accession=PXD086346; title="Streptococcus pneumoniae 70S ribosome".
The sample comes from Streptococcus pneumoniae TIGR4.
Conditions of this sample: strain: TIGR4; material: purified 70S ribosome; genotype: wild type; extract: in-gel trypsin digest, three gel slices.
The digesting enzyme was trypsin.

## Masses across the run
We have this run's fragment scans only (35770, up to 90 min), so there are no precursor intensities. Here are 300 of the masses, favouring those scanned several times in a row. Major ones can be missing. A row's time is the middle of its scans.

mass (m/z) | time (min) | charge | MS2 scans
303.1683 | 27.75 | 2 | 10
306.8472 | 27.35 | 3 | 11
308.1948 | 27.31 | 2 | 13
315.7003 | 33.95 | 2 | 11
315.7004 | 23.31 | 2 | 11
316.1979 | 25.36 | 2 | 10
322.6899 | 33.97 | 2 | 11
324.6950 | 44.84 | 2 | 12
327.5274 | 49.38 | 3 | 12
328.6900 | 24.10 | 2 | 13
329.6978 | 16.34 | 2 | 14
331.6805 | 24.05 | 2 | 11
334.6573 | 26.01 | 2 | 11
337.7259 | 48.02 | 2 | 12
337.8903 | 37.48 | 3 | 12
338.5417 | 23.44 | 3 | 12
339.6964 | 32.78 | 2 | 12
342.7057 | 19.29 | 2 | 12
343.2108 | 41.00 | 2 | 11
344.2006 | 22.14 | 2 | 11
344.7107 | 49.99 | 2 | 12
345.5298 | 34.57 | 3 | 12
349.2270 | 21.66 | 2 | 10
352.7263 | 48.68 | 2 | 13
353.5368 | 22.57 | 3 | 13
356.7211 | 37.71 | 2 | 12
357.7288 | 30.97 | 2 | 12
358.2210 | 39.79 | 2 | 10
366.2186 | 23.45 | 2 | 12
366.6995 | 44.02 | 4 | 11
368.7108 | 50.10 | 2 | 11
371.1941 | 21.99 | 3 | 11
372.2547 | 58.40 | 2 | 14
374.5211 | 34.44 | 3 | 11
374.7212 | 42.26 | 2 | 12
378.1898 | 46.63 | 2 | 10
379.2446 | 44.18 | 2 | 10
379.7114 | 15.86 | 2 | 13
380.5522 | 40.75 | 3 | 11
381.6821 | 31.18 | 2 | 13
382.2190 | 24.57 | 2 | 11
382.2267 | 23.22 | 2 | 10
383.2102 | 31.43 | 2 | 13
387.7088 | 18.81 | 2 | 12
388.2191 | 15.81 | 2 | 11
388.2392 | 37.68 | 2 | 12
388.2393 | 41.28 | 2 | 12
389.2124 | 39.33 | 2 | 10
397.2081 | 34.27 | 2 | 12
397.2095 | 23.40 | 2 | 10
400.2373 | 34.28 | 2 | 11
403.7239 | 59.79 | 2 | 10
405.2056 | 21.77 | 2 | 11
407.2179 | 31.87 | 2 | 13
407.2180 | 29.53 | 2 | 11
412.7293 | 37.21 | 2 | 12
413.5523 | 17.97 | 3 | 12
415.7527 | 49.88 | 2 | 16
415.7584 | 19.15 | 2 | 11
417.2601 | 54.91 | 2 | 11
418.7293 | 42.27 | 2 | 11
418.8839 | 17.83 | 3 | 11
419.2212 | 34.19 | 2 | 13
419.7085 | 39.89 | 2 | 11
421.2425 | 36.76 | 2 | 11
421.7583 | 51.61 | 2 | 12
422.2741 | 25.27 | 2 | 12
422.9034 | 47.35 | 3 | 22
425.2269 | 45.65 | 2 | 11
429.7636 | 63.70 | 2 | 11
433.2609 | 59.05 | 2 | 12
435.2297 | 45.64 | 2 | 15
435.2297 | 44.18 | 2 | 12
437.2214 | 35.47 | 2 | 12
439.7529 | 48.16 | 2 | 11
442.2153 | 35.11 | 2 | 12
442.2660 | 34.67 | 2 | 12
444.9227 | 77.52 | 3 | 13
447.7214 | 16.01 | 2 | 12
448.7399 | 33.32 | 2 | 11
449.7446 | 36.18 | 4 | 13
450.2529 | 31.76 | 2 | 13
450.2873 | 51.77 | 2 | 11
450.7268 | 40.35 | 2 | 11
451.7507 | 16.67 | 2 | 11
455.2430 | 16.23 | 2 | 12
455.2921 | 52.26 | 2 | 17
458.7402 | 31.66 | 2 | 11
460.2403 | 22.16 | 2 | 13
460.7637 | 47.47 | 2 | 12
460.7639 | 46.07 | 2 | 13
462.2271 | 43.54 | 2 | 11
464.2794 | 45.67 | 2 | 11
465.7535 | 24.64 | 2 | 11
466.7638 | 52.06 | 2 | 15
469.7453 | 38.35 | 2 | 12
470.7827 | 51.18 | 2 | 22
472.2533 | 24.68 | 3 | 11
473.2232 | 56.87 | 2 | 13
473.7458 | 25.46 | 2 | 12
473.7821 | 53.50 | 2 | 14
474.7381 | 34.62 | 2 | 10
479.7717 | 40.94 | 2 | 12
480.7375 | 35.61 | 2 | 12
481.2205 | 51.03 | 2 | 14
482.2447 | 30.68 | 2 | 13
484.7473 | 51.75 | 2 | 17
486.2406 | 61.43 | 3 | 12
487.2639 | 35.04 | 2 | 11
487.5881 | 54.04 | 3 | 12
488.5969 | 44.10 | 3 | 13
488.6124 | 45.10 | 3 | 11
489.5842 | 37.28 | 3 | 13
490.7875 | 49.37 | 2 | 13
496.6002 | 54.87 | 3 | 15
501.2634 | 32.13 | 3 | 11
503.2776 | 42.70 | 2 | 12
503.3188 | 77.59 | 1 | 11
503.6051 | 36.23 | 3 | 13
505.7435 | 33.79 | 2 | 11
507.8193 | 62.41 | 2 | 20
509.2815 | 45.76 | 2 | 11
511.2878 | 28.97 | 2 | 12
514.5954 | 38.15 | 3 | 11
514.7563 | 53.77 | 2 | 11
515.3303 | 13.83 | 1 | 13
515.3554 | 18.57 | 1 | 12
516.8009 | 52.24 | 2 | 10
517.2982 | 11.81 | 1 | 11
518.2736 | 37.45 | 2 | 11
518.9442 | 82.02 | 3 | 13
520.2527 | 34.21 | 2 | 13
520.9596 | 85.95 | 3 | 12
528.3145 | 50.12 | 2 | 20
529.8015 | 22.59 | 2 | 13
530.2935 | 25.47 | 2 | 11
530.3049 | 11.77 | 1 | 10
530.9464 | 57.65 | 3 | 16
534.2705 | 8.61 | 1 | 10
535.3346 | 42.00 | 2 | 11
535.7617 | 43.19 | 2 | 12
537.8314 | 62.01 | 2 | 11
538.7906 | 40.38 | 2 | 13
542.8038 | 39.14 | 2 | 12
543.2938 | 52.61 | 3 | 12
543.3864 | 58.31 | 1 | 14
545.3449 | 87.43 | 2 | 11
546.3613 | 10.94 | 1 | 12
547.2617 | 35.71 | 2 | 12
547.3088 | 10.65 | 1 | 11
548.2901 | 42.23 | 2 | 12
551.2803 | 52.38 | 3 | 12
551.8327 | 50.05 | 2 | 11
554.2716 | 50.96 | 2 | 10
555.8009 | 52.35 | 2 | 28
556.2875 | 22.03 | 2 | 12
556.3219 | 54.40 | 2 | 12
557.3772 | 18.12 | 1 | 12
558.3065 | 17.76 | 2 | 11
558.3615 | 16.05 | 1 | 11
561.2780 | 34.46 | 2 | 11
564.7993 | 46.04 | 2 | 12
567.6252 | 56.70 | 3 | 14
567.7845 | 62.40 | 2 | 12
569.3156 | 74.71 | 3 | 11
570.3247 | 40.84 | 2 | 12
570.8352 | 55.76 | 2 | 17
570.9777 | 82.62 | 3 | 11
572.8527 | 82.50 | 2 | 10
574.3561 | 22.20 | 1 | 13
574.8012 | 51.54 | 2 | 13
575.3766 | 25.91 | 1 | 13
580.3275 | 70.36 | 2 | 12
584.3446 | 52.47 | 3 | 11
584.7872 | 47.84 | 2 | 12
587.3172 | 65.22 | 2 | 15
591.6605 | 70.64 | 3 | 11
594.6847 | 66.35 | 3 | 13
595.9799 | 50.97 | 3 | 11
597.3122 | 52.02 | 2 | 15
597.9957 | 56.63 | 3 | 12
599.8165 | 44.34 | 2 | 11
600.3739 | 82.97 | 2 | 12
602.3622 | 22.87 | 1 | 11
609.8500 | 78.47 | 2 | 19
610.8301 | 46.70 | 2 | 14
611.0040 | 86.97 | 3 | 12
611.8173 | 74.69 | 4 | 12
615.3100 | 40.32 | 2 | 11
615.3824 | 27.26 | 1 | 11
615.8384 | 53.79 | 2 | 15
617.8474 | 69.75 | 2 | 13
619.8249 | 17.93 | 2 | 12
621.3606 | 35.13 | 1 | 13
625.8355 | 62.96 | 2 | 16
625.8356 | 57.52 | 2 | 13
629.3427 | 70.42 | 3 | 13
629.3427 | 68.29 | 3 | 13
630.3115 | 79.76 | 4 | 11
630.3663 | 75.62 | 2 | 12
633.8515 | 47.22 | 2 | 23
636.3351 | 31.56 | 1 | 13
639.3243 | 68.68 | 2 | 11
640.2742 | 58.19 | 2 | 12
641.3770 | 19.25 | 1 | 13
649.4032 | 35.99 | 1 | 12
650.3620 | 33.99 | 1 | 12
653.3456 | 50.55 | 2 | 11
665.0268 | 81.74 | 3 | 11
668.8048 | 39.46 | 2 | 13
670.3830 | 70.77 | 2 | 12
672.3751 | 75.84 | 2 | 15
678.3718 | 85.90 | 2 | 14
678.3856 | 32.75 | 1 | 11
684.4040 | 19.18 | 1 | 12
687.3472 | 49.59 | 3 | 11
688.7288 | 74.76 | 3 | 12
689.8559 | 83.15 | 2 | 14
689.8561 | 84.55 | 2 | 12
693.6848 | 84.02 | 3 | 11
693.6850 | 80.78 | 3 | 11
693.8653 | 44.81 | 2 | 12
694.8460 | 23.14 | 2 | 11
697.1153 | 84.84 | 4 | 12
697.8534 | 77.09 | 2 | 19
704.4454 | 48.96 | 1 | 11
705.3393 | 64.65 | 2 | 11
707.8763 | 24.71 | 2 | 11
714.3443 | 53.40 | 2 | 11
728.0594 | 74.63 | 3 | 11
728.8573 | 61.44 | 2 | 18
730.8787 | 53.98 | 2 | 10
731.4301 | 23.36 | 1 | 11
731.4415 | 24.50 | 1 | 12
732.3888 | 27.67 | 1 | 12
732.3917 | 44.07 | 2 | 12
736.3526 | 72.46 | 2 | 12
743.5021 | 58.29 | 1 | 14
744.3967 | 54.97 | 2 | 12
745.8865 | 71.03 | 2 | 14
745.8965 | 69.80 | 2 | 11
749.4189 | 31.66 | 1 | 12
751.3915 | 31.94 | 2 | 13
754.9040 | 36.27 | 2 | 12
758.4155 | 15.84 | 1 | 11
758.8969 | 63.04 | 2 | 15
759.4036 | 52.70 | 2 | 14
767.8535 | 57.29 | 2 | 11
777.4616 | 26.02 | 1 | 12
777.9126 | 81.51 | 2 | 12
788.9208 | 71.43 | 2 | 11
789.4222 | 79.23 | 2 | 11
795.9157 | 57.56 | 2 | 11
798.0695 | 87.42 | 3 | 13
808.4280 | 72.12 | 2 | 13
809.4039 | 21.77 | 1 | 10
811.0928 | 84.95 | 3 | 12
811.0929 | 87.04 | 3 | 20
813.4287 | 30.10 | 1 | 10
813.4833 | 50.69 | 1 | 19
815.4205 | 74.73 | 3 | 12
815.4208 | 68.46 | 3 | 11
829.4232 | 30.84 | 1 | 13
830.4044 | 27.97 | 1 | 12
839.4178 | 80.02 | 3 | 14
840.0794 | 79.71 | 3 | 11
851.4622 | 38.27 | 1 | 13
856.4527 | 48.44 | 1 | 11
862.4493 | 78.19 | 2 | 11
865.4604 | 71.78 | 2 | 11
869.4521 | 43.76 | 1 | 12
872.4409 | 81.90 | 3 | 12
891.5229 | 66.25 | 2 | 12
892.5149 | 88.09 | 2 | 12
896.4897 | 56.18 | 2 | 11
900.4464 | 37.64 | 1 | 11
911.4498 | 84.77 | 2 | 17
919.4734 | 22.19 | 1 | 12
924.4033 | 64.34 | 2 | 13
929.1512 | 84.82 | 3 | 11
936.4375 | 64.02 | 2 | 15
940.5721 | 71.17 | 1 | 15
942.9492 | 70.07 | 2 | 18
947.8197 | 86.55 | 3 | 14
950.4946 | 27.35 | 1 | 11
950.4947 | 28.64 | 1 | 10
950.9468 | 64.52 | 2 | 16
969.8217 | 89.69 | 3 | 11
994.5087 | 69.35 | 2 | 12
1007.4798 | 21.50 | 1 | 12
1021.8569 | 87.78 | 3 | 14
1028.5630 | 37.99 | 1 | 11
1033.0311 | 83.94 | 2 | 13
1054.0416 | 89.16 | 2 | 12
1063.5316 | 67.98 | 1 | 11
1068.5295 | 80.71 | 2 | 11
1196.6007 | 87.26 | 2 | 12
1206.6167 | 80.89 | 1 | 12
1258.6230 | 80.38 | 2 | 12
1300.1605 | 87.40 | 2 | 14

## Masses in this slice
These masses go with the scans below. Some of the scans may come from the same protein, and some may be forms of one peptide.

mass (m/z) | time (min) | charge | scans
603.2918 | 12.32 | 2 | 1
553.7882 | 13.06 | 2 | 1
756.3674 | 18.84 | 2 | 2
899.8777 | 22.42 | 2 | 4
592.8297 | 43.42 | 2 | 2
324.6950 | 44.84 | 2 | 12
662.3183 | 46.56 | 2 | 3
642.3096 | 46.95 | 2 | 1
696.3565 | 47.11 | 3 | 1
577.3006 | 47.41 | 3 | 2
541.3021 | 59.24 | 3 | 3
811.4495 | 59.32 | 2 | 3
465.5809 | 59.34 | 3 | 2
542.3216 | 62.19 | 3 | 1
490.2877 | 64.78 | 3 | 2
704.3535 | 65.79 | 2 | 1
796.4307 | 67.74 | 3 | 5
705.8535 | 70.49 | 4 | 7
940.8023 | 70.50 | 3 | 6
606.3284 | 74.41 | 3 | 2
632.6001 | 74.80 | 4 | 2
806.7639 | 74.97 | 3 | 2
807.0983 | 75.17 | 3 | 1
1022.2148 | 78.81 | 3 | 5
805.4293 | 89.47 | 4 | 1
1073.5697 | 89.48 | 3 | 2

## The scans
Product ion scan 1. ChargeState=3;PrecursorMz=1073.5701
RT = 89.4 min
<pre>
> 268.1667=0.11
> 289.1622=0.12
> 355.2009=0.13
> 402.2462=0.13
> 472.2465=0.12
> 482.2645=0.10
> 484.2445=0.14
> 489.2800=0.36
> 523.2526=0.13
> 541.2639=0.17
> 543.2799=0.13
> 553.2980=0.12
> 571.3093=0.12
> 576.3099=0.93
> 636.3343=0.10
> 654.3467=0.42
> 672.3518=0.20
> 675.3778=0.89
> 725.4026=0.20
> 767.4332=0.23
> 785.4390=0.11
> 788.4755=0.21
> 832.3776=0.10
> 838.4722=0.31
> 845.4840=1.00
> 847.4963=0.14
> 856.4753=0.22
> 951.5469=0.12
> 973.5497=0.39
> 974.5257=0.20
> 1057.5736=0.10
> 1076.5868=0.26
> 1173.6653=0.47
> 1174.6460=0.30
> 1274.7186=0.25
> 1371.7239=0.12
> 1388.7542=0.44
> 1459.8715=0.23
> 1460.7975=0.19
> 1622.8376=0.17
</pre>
Call: LTVGETAIAIGSPLGSEYANTVTQGIVSSLNR
Certainty: toss-up
Runners-up: LTVGETAIAIGSPLGSEYANTVTQGIVSSINR, toss-up
Source protein: Serine protease (SP_2239, A0A0H2US63)
What each peak is (top candidate): int. PLG (268.17) | y(2) (289.16) | int. IGSP (355.20) | y(3) (402.25) | y(4)-NH3 (472.25) | b(5)-H2O (482.26) | y(4) (489.28) | y(5) (576.31) | b(7)-H2O (654.35) | b(7) (672.35) | y(6) (675.38) | b(8)-H2O (767.43) | b(8) (785.44) | y(7) (788.48) | b(9)-H2O (838.47) | y(8) (845.48) | b(9) (856.48) | b(10)-H2O (951.55) | y(9) (973.55) | y(10)-NH3 (1057.57) | y(11) (1173.67) | y(12) (1274.72) | y(13)-NH3 (1371.72) | y(13) (1388.75) | y(15) (1622.84)

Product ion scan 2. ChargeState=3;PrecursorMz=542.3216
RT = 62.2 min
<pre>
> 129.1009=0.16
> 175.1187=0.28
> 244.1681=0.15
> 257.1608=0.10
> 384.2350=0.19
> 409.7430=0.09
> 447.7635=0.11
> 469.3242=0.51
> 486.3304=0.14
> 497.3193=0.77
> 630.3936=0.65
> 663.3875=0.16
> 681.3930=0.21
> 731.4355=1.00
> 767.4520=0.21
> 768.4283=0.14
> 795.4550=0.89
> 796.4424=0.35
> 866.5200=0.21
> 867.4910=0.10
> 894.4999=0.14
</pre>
Call: RLNIPSNVTSGVIVR
Certainty: near certain
Runners-up: none
Source protein: Serine protease (SP_2239, A0A0H2US63)
What each peak is: y(1) (175.12) | y(2)-NH3 (257.16) | b(3) (384.24) | b(8)^2 (447.76) | a(4) (469.32) | y(4) (486.33) | b(4) (497.32) | y(6) (630.39) | b(6)-H2O (663.39) | b(6) (681.39) | y(7) (731.44) | a(7) (767.45) | b(7) (795.46) | a(8) (866.52) | b(8) (894.50)

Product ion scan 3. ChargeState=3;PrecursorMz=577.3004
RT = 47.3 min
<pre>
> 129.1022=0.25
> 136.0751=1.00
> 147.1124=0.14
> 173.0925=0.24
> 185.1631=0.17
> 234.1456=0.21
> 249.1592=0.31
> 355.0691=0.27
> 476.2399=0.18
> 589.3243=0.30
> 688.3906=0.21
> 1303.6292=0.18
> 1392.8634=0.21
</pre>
Call: EAYIVTNNHVINGASK
Certainty: very likely
Runners-up: none
Source protein: Serine protease (SP_2239, A0A0H2US63)
What each peak is: y(1)-H2O (129.10) | Y immonium (136.08) | y(1) (147.11) | a(2) (173.09) | y(2) (234.15) | y(5) (476.24) | y(6) (589.32) | y(7) (688.39)

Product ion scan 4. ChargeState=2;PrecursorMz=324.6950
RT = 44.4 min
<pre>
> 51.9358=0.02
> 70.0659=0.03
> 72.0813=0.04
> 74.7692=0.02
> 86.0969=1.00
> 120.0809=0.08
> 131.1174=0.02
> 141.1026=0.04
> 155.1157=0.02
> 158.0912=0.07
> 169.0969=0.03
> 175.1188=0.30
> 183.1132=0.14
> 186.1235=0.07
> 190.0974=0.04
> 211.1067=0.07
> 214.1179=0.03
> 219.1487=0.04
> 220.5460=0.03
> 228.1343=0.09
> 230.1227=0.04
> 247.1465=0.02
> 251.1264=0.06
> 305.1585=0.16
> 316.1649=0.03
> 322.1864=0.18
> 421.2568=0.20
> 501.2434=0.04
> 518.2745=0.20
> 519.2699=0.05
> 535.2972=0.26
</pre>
Call: unassigned

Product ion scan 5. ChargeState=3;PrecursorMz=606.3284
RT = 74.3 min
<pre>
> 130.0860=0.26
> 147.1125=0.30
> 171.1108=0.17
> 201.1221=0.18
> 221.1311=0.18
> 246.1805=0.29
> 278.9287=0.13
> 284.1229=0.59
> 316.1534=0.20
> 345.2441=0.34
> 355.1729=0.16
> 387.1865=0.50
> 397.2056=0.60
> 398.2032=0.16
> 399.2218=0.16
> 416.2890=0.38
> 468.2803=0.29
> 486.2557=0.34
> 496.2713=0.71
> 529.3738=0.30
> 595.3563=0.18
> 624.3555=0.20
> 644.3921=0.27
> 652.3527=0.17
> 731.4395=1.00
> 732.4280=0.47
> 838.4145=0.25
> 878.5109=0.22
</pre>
Call: VPGEIVGADTFSDIAVVK
Certainty: near certain
Runners-up: none
Source protein: Serine protease (SP_2239, A0A0H2US63)
What each peak is: y(1)-NH3 (130.09) | y(1) (147.11) | int. AV (171.11) | y(2) (246.18) | int. PGE (284.12) | y(3) (345.24) | int. SDIA (387.19) | int. PGEI (397.21) | int. GEIV (399.22) | y(4) (416.29) | a(5) (468.28) | b(5) (496.27) | y(5) (529.37) | b(6) (595.36) | y(6) (644.39) | y(13)-H2O^2 (652.35) | y(7) (731.44) | b(9) (838.41) | y(8) (878.51)

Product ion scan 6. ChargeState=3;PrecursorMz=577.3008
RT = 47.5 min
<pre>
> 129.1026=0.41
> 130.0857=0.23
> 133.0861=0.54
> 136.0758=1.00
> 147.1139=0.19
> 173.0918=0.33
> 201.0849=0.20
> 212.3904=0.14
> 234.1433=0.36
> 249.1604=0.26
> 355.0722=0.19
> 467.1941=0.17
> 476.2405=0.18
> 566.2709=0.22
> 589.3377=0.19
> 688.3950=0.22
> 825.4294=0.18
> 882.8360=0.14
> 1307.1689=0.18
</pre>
Same precursor as scan 3 and at about the same time. Shared peaks include that scan's y(1), y(2), y(5), y(6) and y(7).
Call: EAYIVTNNHVINGASK
Certainty: very likely
Runners-up: none
Source protein: Serine protease (SP_2239, A0A0H2US63)
What each peak is: y(1)-H2O (129.10) | y(1)-NH3 (130.09) | Y immonium (136.08) | y(1) (147.11) | a(2) (173.09) | b(2) (201.08) | y(2) (234.14) | int. TNNH (467.19) | y(5) (476.24) | y(6) (589.34) | y(7) (688.40)

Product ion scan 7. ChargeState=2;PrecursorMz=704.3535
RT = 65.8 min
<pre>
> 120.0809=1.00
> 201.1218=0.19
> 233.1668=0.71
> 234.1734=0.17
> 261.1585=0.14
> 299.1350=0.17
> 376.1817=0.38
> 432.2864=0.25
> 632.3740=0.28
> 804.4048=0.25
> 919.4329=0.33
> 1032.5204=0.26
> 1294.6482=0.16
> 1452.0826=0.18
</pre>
Call: IFDLDGDAETLAK
Certainty: very likely
Runners-up: none
Source protein: Branched-chain amino acid ABC transporter, ATP-binding protein (livG, A0A0H2UP92)
What each peak is: F immonium (120.08) | y(2)-NH3 (201.12) | a(2) (233.17) | b(2) (261.16) | b(3) (376.18) | y(4) (432.29) | y(8) (804.40) | y(9) (919.43) | y(10) (1032.52)

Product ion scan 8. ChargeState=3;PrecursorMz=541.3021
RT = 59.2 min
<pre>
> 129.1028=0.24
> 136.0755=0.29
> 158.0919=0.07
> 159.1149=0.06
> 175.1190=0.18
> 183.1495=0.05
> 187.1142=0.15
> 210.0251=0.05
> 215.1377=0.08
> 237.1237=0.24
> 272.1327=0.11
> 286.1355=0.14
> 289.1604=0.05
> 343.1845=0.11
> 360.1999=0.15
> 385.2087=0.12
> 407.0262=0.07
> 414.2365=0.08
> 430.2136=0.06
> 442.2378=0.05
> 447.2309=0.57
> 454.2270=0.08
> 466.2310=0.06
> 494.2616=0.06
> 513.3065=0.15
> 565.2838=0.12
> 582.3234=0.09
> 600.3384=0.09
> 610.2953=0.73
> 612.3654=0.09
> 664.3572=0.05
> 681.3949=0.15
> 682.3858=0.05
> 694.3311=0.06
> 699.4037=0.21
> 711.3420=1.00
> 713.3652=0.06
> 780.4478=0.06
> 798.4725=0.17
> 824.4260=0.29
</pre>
Call: VKDAVVSVITYSANR
Certainty: near certain
Runners-up: none
Source protein: Serine protease (SP_2239, A0A0H2US63)
What each peak is: Y immonium (136.08) | y(1)-NH3 (158.09) | y(1) (175.12) | int. IT (215.14) | y(2)-NH3 (272.13) | y(2) (289.16) | y(3) (360.20) | int. DAVV (385.21) | b(4) (414.24) | y(4) (447.23) | b(5) (513.31) | y(5) (610.30) | b(6) (612.37) | b(7)-H2O (681.39) | b(7) (699.40) | y(6) (711.34) | b(8) (798.47) | y(7) (824.43)

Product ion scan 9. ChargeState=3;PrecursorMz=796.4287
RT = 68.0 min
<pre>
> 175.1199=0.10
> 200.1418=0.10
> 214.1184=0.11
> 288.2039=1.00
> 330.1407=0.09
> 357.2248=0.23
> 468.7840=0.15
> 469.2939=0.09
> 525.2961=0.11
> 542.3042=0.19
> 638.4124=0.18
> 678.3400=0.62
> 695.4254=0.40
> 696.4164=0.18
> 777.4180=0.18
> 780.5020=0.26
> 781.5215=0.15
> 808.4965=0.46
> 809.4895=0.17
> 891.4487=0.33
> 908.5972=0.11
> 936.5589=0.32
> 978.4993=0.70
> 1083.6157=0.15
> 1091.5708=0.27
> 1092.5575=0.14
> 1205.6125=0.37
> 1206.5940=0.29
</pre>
Call: VTRPALGIQM[Oxidation]VNLSNVSTSDIR
Certainty: near certain
Runners-up: none
Source protein: Serine protease (SP_2239, A0A0H2US63)
What each peak is: y(1) (175.12) | int. VN (214.12) | y(2) (288.20) | b(3) (357.22) | b(9)^2 (468.78) | b(10)^2 (542.30) | y(6) (678.34) | b(7) (695.43) | y(7) (777.42) | b(8) (808.50) | y(8) (891.45) | b(9) (936.56) | y(9) (978.50) | b(10) (1083.62) | y(10) (1091.57) | y(11) (1205.61)

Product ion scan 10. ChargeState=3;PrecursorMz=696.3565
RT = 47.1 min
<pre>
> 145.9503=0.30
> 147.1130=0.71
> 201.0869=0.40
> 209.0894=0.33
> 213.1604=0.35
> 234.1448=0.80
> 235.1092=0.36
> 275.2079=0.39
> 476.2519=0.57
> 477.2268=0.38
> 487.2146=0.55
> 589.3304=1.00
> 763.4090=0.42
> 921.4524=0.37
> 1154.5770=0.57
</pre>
Compared with scan 6, this peptide measures about 357.17 Da heavier. The peaks in common include scan 6's y(1), y(2) and y(6).
Call: NDKEAYIVTNNHVINGASK
Certainty: very likely
Runners-up: none
Source protein: Serine protease (SP_2239, A0A0H2US63)
What each peak is: y(1) (147.11) | int. EA (201.09) | int. IV (213.16) | y(2) (234.14) | int. AY (235.11) | b(4) (487.21) | y(6) (589.33)

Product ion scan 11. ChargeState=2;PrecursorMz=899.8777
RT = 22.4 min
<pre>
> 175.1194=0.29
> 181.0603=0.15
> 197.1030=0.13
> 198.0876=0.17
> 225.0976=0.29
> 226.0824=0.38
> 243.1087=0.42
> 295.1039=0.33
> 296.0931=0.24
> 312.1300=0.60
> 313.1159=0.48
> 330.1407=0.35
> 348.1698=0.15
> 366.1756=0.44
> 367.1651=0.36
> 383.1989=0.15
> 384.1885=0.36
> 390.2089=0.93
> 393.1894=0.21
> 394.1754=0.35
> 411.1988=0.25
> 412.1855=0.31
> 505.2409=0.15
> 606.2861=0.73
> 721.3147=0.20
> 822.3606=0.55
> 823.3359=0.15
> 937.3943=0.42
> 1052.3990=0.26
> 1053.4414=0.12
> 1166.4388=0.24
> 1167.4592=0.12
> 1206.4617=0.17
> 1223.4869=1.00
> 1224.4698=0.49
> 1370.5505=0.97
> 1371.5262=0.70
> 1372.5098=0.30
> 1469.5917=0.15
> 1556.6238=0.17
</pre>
Call: QNSVFGNDDTDTDSQR
Certainty: near certain
Runners-up: none
Source protein: Serine protease (SP_2239, A0A0H2US63)
What each peak is: y(1) (175.12) | b(2)-H2O (225.10) | b(2)-NH3 (226.08) | b(2) (243.11) | b(3)-H2O (312.13) | b(3)-NH3 (313.12) | b(3) (330.14) | y(3) (390.21) | b(4)-H2O (411.20) | b(4)-NH3 (412.19) | y(4) (505.24) | y(5) (606.29) | y(6) (721.31) | y(7) (822.36) | y(8) (937.39) | y(9) (1052.40) | y(10) (1166.44) | y(11)-NH3 (1206.46) | y(11) (1223.49) | y(12) (1370.55) | y(13) (1469.59) | y(14) (1556.62)

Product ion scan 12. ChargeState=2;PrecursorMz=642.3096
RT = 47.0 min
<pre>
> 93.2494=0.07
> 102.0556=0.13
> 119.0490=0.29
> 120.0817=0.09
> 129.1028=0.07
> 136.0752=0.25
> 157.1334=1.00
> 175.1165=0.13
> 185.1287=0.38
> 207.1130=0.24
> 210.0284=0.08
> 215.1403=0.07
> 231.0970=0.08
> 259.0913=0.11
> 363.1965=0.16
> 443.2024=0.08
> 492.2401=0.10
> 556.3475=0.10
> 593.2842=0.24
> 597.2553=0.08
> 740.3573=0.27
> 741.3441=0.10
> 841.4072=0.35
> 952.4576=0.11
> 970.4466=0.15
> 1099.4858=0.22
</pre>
Call: ALEETFTESTR
Certainty: near certain
Runners-up: none
Source protein: Beta-lactam resistance factor (fibA, A0A0H2UNZ9)
What each peak is: E immonium (102.06) | F immonium (120.08) | a(2) (157.13) | y(1) (175.12) | b(2) (185.13) | int. ET (231.10) | int. EE (259.09) | y(3) (363.20) | y(4) (492.24) | y(5) (593.28) | y(6) (740.36) | y(7) (841.41) | y(8) (970.45) | y(9) (1099.49)

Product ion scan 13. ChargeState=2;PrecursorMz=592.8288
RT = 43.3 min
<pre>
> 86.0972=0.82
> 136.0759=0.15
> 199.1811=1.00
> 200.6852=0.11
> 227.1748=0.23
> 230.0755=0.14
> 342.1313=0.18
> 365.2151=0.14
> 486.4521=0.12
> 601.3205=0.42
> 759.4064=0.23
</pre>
Call: LIAQGTPDEIK
Certainty: toss-up
Runners-up: none
Source protein: Branched-chain amino acid ABC transporter, ATP-binding protein (livG, A0A0H2UP92), if the peptide is right
What each peak is: L/I immonium (86.10) | a(2) (199.18) | b(2) (227.17) | int. PDE (342.13) | y(5) (601.32)

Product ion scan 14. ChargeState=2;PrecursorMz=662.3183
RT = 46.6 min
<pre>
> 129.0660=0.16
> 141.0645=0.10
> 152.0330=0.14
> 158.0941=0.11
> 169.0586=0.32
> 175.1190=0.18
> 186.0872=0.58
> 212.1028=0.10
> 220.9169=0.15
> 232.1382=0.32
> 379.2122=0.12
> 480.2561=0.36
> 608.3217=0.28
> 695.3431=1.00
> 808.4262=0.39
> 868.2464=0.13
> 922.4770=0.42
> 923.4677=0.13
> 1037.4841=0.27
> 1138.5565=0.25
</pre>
Call: GQTDNLSQTFGR
Certainty: near certain
Runners-up: none
Source protein: Sugar ABC transporter, permease protein (SP_0848, A0A0H2UPM8)
What each peak is: a(2) (158.09) | b(2)-NH3 (169.06) | y(1) (175.12) | b(2) (186.09) | y(2) (232.14) | y(3) (379.21) | y(4) (480.26) | y(5) (608.32) | y(6) (695.34) | y(7) (808.43) | y(8) (922.48) | y(9) (1037.48) | y(10) (1138.56)

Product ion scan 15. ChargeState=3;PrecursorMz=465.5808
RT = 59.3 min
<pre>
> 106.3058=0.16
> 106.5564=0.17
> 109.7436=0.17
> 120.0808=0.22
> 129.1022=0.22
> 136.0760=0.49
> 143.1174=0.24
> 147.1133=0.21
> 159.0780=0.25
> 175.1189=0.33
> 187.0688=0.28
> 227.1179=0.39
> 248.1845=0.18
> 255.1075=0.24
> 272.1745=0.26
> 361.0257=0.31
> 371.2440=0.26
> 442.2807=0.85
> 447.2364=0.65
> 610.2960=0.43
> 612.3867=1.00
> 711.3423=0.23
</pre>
Compared with scan 8, the neutral mass is about 227.16 Da lighter. Recurring here: that scan's y(1), y(4), y(5) and y(6). Moved by the same mass: that scan's b(4) to 187.07 (b(2) here).
Call: DAVVSVITYSANR
Certainty: very likely
Runners-up: none
Source protein: Serine protease (SP_2239, A0A0H2US63)
What each peak is: Y immonium (136.08) | a(2) (159.08) | y(1) (175.12) | b(2) (187.07) | y(4) (447.24) | y(5) (610.30) | y(6) (711.34)

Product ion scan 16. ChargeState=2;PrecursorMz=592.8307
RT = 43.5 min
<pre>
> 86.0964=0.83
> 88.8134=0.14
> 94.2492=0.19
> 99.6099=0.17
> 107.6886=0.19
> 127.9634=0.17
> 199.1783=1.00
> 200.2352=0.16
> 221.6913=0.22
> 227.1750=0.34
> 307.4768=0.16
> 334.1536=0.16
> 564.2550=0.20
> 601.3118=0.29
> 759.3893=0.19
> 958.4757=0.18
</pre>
Call: LIAQGTPDEIK
Certainty: very likely
Runners-up: none
Source protein: Branched-chain amino acid ABC transporter, ATP-binding protein (livG, A0A0H2UP92)
What each peak is: L/I immonium (86.10) | a(2) (199.18) | b(2) (227.18) | y(5) (601.31) | y(7) (759.39) | y(9) (958.48)

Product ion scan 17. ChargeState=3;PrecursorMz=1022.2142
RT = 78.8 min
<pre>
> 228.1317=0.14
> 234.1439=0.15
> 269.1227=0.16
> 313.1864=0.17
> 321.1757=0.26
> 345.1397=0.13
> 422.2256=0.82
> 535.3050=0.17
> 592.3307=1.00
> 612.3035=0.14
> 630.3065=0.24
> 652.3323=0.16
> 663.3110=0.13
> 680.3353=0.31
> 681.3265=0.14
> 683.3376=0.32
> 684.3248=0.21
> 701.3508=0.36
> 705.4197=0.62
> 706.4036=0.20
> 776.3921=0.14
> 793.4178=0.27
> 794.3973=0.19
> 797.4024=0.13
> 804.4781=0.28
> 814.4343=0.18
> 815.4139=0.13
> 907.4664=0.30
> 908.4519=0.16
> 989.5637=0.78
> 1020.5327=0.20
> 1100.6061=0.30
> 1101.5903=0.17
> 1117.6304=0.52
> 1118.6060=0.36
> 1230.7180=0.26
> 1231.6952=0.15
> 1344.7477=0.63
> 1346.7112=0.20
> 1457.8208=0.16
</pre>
Call: AIQTDTAINPGNSGGPLINIQGQVIGITSSK
Certainty: near certain
Runners-up: none
Source protein: Serine protease (SP_2239, A0A0H2US63)
What each peak is: y(2) (234.14) | int. NPG (269.12) | b(3) (313.19) | y(3) (321.18) | int. QTD (345.14) | y(4) (422.23) | y(5) (535.31) | y(6) (592.33) | b(6)-H2O (612.30) | b(6) (630.31) | b(7)-H2O (683.34) | b(7)-NH3 (684.32) | b(7) (701.35) | y(7) (705.42) | b(8)-NH3 (797.40) | y(8) (804.48) | b(8) (814.43) | y(10) (989.56) | y(11)-NH3 (1100.61) | y(11) (1117.63) | y(12) (1230.72) | y(13) (1344.75) | y(14) (1457.82)

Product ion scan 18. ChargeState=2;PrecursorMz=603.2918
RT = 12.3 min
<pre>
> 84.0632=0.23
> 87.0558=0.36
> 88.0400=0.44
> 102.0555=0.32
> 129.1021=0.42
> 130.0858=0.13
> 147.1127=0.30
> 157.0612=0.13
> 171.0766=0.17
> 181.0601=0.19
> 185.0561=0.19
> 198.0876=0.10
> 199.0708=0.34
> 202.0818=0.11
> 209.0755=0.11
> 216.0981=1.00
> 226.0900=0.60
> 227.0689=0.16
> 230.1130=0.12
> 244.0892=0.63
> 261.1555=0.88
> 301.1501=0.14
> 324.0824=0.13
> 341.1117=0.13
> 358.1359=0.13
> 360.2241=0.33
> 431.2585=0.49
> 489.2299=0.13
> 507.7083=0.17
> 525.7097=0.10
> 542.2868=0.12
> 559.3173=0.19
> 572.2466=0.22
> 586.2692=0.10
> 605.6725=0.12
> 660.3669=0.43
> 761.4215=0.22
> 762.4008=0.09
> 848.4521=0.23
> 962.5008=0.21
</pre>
Call: NENSTTQAVNK
Certainty: near certain
Runners-up: none
Source protein: Serine protease (SP_2239, A0A0H2US63)
What each peak is: a(1) (87.06) | E immonium (102.06) | y(1)-H2O (129.10) | y(1)-NH3 (130.09) | y(1) (147.11) | int. NS (202.08) | a(2) (216.10) | b(2)-NH3 (227.07) | int. TQ (230.11) | b(2) (244.09) | y(2) (261.16) | int. TQA (301.15) | b(3)-NH3 (341.11) | b(3) (358.14) | y(3) (360.22) | y(4) (431.26) | y(5)-NH3 (542.29) | y(5) (559.32) | y(6) (660.37) | y(7) (761.42) | y(8) (848.45) | y(9) (962.50)

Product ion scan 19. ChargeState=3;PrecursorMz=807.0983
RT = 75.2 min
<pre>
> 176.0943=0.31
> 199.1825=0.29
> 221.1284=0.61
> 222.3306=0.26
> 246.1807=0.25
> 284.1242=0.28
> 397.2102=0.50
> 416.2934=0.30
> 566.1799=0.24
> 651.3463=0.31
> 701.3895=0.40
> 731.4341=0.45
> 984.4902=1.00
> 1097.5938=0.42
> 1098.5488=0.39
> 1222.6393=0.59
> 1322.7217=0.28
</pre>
Call: LSDGTKVPGEIVGADTFSDIAVVK isolated at M+1
Certainty: very likely
Runners-up: none
Source protein: Serine protease (SP_2239, A0A0H2US63)
What each peak is: y(2) (246.18) | int. PGE (284.12) | int. PGEI (397.21) | y(4) (416.29) | b(7) (701.39) | y(7) (731.43) | b(10) (984.49) | b(11) (1097.59) | y(12) (1222.64)

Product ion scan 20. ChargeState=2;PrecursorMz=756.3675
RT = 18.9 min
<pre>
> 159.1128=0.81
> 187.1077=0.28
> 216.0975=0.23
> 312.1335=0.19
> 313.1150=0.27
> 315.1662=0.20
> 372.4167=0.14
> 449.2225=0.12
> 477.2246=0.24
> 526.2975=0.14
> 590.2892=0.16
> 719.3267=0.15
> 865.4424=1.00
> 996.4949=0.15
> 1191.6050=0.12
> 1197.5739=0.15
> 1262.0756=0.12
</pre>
Call: SVQSNMPANGHLEK
Certainty: very likely
Runners-up: none
Source protein: Serine protease (SP_2239, A0A0H2US63)
What each peak is: a(2) (159.11) | b(2) (187.11) | int. QS (216.10) | b(3) (315.17) | y(4) (526.30) | y(11)-H2O^2 (590.29) | y(8) (865.44) | y(9) (996.49) | y(11) (1197.57)

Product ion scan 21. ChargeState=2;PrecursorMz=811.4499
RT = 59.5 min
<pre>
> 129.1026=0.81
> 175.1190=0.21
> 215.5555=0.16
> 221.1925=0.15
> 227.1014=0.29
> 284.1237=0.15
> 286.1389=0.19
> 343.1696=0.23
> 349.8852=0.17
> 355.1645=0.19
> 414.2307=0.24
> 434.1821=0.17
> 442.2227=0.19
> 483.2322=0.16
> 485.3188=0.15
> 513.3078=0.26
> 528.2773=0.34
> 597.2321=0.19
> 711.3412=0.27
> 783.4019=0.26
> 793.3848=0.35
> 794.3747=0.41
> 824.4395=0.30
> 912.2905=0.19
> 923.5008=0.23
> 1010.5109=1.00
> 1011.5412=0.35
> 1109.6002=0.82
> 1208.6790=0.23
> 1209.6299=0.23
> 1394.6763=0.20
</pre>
The same neutral mass as scan 8, at another charge and at about the same time. Shared peaks include scan 8's b(4), b(5), y(1), y(6) and y(7).
Call: VKDAVVSVITYSANR
Certainty: near certain
Runners-up: none
Source protein: Serine protease (SP_2239, A0A0H2US63)
What each peak is: y(1) (175.12) | int. DAV (286.14) | y(3)-NH3 (343.17) | b(4) (414.23) | b(5) (513.31) | y(6) (711.34) | y(7) (824.44) | y(8) (923.50) | y(9) (1010.51) | y(10) (1109.60) | y(11) (1208.68)

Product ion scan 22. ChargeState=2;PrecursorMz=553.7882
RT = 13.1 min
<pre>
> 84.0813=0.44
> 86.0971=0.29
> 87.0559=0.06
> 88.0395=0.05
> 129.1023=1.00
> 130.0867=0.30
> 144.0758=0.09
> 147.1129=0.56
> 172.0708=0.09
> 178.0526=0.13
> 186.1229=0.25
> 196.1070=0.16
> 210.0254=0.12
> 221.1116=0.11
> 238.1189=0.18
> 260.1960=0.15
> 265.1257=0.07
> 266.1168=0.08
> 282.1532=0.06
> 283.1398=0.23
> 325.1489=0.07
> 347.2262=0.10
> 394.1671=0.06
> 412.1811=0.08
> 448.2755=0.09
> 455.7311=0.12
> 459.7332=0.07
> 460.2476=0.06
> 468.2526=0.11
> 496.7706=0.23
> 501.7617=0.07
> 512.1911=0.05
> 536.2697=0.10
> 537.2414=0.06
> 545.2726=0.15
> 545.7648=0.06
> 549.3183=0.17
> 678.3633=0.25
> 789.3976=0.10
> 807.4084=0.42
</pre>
Call: NGKEETTSIK
Certainty: near certain
Runners-up: none
Source protein: Serine protease (SP_2239, A0A0H2US63)
What each peak is: K-NH3 immonium (84.08) | L/I immonium (86.10) | a(1) (87.06) | y(1)-H2O (129.10) | y(1)-NH3 (130.09) | a(2) (144.08) | y(1) (147.11) | b(2) (172.07) | int. GK (186.12) | y(2) (260.20) | b(3)-H2O (282.15) | b(3)-NH3 (283.14) | y(3) (347.23) | b(4)-NH3 (412.18) | y(4) (448.28) | y(8)^2 (468.25) | y(9)^2 (496.77) | p-NH3^2 (545.27) | y(5) (549.32) | y(6) (678.36) | y(7)-H2O (789.40) | y(7) (807.41)

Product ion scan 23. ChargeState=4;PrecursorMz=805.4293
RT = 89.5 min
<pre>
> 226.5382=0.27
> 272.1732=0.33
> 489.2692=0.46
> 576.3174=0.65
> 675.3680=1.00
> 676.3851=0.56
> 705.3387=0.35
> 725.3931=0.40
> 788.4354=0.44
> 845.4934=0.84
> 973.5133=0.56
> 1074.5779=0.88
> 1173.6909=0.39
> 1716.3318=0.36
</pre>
Call: LTVGETAIAIGSPLGSEYANTVTQGIVSSLNR
Certainty: long shot
Runners-up: LTVGETAIAIGSPLGSEYANTVTQGIVSSINR, long shot
Source protein: Serine protease (SP_2239, A0A0H2US63), if the peptide is right
What each peak is (top candidate): y(4) (489.27) | y(5) (576.32) | y(6) (675.37) | y(8) (845.49) | y(9) (973.51) | y(10) (1074.58)

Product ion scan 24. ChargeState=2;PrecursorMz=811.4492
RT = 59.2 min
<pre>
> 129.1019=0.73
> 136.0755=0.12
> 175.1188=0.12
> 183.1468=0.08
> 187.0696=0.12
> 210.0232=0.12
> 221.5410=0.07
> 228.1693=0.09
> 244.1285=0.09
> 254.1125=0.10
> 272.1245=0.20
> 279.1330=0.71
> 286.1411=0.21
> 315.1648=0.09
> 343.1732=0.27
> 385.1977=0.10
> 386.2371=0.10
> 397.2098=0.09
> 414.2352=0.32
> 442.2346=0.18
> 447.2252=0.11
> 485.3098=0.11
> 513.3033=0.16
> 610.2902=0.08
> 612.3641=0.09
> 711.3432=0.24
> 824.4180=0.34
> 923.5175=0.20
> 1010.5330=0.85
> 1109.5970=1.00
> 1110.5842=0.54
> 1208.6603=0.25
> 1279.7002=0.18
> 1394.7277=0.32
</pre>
Same neutral mass as scan 8, at another charge and at about the same time. Recurring here: scan 8's b(4), b(5), b(6), y(1), y(4), y(5), y(6) and y(7).
Call: VKDAVVSVITYSANR
Certainty: near certain
Runners-up: none
Source protein: Serine protease (SP_2239, A0A0H2US63)
What each peak is: Y immonium (136.08) | y(1) (175.12) | int. DA (187.07) | b(2) (228.17) | int. KD (244.13) | int. DAV (286.14) | int. KDA (315.16) | y(3)-NH3 (343.17) | a(4) (386.24) | b(4)-NH3 (397.21) | b(4) (414.24) | y(4) (447.23) | a(5) (485.31) | b(5) (513.30) | y(5) (610.29) | b(6) (612.36) | y(6) (711.34) | y(7) (824.42) | y(9) (1010.53) | y(10) (1109.60) | y(11) (1208.66) | y(12) (1279.70) | y(13) (1394.73)

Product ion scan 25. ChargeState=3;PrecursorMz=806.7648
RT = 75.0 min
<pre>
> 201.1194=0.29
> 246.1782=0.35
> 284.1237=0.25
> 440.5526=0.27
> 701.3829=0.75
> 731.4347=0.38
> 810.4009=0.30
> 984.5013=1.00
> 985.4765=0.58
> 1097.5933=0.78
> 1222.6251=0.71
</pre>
Compared with scan 5, this peptide measures about 601.31 Da heavier. Recurring here: that scan's y(2) and y(7). Moved by the same mass: scan 5's b(5) to 1097.59 (b(11) here).
Call: LSDGTKVPGEIVGADTFSDIAVVK
Certainty: very likely
Runners-up: none
Source protein: Serine protease (SP_2239, A0A0H2US63)
What each peak is: b(2) (201.12) | y(2) (246.18) | int. PGE (284.12) | b(7) (701.38) | y(7) (731.43) | b(10) (984.50) | b(11) (1097.59) | y(12) (1222.63)

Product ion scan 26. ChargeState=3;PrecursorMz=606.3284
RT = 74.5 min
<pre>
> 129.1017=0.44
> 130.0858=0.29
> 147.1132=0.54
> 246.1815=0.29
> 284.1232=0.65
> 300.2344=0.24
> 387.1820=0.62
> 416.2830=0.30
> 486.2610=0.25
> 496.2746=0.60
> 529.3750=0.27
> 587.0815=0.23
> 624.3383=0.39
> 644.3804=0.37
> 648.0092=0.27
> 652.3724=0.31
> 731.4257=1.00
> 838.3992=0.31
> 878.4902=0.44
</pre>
Same precursor as scan 5 and at about the same time. Shared peaks include scan 5's b(5), y(1), y(2), y(4), y(5) and y(7).
Call: VPGEIVGADTFSDIAVVK
Certainty: very likely
Runners-up: none
Source protein: Serine protease (SP_2239, A0A0H2US63)
What each peak is: y(1)-H2O (129.10) | y(1)-NH3 (130.09) | y(1) (147.11) | y(2) (246.18) | int. PGE (284.12) | y(4) (416.28) | b(5) (496.27) | y(5) (529.38) | b(7) (652.37) | y(7) (731.43) | y(8) (878.49)

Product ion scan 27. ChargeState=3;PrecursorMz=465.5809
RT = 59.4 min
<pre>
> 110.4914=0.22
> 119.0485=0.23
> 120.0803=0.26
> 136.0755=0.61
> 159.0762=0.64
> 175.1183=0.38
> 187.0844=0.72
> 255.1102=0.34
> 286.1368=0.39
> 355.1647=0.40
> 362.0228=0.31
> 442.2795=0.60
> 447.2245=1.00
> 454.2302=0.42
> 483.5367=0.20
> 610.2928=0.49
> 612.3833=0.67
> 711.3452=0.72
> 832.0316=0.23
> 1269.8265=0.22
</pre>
Same precursor as scan 15 and at about the same time. Shared peaks include that scan's y(1), y(4), y(5) and y(6).
Call: DAVVSVITYSANR
Certainty: very likely
Runners-up: none
Source protein: Serine protease (SP_2239, A0A0H2US63)
What each peak is: Y immonium (136.08) | a(2) (159.08) | y(1) (175.12) | b(3) (286.14) | y(4) (447.22) | b(5)-H2O (454.23) | y(5) (610.29) | y(6) (711.35)

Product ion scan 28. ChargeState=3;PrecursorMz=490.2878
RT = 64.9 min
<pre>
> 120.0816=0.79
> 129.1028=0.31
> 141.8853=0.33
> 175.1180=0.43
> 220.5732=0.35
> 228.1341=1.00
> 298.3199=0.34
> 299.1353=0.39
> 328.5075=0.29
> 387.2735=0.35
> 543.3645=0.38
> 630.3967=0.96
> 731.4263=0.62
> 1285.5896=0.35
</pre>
Against scan 2, this peptide measures about 156.10 Da lighter. The peaks in common include that scan's y(1) and y(6). Shifted by that mass: scan 2's b(3) to 228.13 (b(2) here).
Call: LNIPSNVTSGVIVR
Certainty: very likely
Runners-up: none
Source protein: Serine protease (SP_2239, A0A0H2US63)
What each peak is: y(1) (175.12) | b(2) (228.13) | int. PSN (299.14) | y(3) (387.27) | y(5) (543.36) | y(6) (630.40)

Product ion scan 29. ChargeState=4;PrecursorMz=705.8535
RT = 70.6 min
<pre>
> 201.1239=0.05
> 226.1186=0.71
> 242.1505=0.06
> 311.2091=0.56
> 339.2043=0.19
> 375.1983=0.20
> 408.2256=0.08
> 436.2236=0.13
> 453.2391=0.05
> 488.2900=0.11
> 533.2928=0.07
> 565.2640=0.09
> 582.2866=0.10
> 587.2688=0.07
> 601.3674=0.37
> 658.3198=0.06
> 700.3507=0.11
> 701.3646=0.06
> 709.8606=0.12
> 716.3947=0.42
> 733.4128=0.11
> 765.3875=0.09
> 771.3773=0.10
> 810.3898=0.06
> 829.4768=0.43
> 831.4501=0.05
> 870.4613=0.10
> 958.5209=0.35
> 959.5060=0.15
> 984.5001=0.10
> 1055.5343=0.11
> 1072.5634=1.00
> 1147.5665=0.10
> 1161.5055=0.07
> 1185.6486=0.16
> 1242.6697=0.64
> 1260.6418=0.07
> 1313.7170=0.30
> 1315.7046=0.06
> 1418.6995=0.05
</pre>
Call: VDDKEIASSTDLQSALYNHSIGDTIK
Certainty: very likely
Runners-up: none
Source protein: Serine protease (SP_2239, A0A0H2US63)
What each peak is: y(5) (533.29) | b(5) (587.27) | b(6) (700.35) | y(13)-NH3^2 (701.36) | y(13)^2 (709.86) | y(7)-NH3 (716.39) | y(7) (733.41) | y(14)-NH3^2 (765.39) | b(7) (771.38) | y(8) (870.46) | y(9) (984.50) | y(10) (1147.57) | b(11) (1161.51) | y(11)-H2O (1242.67) | y(11) (1260.64) | y(13) (1418.70)

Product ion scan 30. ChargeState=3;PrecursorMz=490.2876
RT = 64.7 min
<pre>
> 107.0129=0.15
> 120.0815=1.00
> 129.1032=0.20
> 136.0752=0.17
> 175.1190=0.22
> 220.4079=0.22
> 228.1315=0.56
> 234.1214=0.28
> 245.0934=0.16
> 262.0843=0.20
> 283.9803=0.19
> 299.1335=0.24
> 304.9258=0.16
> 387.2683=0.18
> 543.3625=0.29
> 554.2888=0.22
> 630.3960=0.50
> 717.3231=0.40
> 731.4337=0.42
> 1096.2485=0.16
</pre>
Same precursor as scan 28 and at about the same time. Shared peaks include scan 28's b(2), y(1), y(3), y(5) and y(6).
Call: LNIPSNVTSGVIVR
Certainty: very likely
Runners-up: none
Source protein: Serine protease (SP_2239, A0A0H2US63)
What each peak is: y(1) (175.12) | b(2) (228.13) | int. PSN (299.13) | y(3) (387.27) | y(5) (543.36) | y(6) (630.40) | y(7) (731.43)

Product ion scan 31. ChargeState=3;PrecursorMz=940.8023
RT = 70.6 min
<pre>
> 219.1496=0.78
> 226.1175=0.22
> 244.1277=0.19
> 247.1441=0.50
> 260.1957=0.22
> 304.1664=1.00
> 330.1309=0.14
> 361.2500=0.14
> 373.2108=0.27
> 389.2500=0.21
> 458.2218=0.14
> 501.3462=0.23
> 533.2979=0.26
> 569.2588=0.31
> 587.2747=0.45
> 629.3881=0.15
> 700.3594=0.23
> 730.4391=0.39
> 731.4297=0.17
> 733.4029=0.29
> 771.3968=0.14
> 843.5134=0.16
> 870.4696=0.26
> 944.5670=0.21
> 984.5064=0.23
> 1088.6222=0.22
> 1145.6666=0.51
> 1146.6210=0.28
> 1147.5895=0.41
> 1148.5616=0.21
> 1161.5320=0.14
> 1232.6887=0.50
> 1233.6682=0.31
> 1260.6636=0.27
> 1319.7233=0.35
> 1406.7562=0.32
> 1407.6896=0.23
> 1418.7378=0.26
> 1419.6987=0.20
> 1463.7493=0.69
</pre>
The same neutral mass as scan 29, at another charge and at about the same time. The peaks in common include scan 29's b(5), b(6), y(5), y(7), y(8), y(9), y(10) and y(11).
Call: VDDKEIASSTDLQSALYNHSIGDTIK
Certainty: near certain
Runners-up: none
Source protein: Serine protease (SP_2239, A0A0H2US63)
What each peak is: y(2) (260.20) | b(3) (330.13) | y(3) (361.25) | b(4) (458.22) | y(5) (533.30) | b(5)-H2O (569.26) | b(5) (587.27) | b(6) (700.36) | y(7) (733.40) | b(7) (771.40) | y(8) (870.47) | y(9) (984.51) | y(10) (1147.59) | b(11) (1161.53) | y(11) (1260.66) | y(13) (1418.74)
Likely interfering peptide: FVGLGSSSGGSTLTQQLIK, charge 2, m/z 940.51; its peaks: b(2) (247.14) | b(3) (304.17) | y(12) (1232.69) | y(13) (1319.72) | y(14) (1406.76)

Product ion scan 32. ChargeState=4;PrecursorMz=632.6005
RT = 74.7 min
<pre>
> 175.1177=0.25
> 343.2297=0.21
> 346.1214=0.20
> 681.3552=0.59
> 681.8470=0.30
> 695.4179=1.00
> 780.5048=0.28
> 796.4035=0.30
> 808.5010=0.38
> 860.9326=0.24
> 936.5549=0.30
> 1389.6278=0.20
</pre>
Compared with scan 9, this peptide measures about 140.11 Da heavier. Recurring here: that scan's b(7), b(8), b(9) and y(1).
Call: VTRPALGIQMVNLSNVSTSDIRR
Certainty: toss-up
Runners-up: none
Source protein: Serine protease (SP_2239, A0A0H2US63), if the peptide is right
What each peak is: y(1) (175.12) | y(12)^2 (681.36) | b(7) (695.42) | a(8) (780.50) | y(14)^2 (796.40) | b(8) (808.50) | b(9) (936.55)

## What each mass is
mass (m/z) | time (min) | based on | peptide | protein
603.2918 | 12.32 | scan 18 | NENSTTQAVNK | Serine protease (A0A0H2US63)
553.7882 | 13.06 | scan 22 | NGKEETTSIK | Serine protease (A0A0H2US63)
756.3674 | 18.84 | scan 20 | SVQSNMPANGHLEK | Serine protease (A0A0H2US63)
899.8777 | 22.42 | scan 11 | QNSVFGNDDTDTDSQR | Serine protease (A0A0H2US63)
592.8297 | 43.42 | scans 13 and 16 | LIAQGTPDEIK | livG
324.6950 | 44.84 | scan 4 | no label | -
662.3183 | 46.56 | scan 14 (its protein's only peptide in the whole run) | GQTDNLSQTFGR | Sugar ABC transporter, permease protein (A0A0H2UPM8) (rests on one peptide)
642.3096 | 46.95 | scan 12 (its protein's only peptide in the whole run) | ALEETFTESTR | fibA (rests on one peptide)
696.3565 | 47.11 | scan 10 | NDKEAYIVTNNHVINGASK | Serine protease (A0A0H2US63)
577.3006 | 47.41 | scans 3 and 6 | EAYIVTNNHVINGASK | Serine protease (A0A0H2US63)
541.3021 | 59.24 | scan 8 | VKDAVVSVITYSANR | Serine protease (A0A0H2US63)
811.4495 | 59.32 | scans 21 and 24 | VKDAVVSVITYSANR | Serine protease (A0A0H2US63)
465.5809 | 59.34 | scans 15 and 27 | DAVVSVITYSANR | Serine protease (A0A0H2US63)
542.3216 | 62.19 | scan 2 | RLNIPSNVTSGVIVR | Serine protease (A0A0H2US63)
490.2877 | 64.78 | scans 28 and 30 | LNIPSNVTSGVIVR | Serine protease (A0A0H2US63)
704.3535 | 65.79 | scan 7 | IFDLDGDAETLAK | livG
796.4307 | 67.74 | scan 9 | VTRPALGIQM[Oxidation]VNLSNVSTSDIR | Serine protease (A0A0H2US63)
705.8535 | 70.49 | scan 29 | VDDKEIASSTDLQSALYNHSIGDTIK | Serine protease (A0A0H2US63)
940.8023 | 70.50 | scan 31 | VDDKEIASSTDLQSALYNHSIGDTIK | Serine protease (A0A0H2US63)
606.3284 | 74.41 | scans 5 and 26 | VPGEIVGADTFSDIAVVK | Serine protease (A0A0H2US63)
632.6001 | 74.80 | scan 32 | VTRPALGIQMVNLSNVSTSDIRR (uncertain) | Serine protease (A0A0H2US63), if the peptide is right
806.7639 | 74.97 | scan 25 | LSDGTKVPGEIVGADTFSDIAVVK | Serine protease (A0A0H2US63)
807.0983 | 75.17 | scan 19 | LSDGTKVPGEIVGADTFSDIAVVK isolated at M+1 | Serine protease (A0A0H2US63)
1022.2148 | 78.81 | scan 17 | AIQTDTAINPGNSGGPLINIQGQVIGITSSK | Serine protease (A0A0H2US63)
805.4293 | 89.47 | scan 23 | LTVGETAIAIGSPLGSEYANTVTQGIVSSLNR (only a guess) | Serine protease (A0A0H2US63), if the peptide is right
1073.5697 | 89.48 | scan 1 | LTVGETAIAIGSPLGSEYANTVTQGIVSSLNR (I or L uncertain) | Serine protease (A0A0H2US63)

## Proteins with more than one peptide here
- Scans 1, 2, 3, 5, 6, 8, 9, 10, 11, 15, 17, 18, 19, 20, 21, 22, 24, 25, 26, 27, 28, 29, 30 and 31: 16 peptides of Serine protease (SP_2239, A0A0H2US63). These scans cover residues 57-98, 111-129, 134-157, 175-206, 222-252, 286-336, 343-368 and 374-383 of its 393 residues. Scans 23 and 32 may belong here too.
- Scans 7 and 16: 2 peptides of Branched-chain amino acid ABC transporter, ATP-binding protein (livG, A0A0H2UP92). These scans cover residues 138-150 and 230-240 of its 254 residues. Scan 13 may belong here too.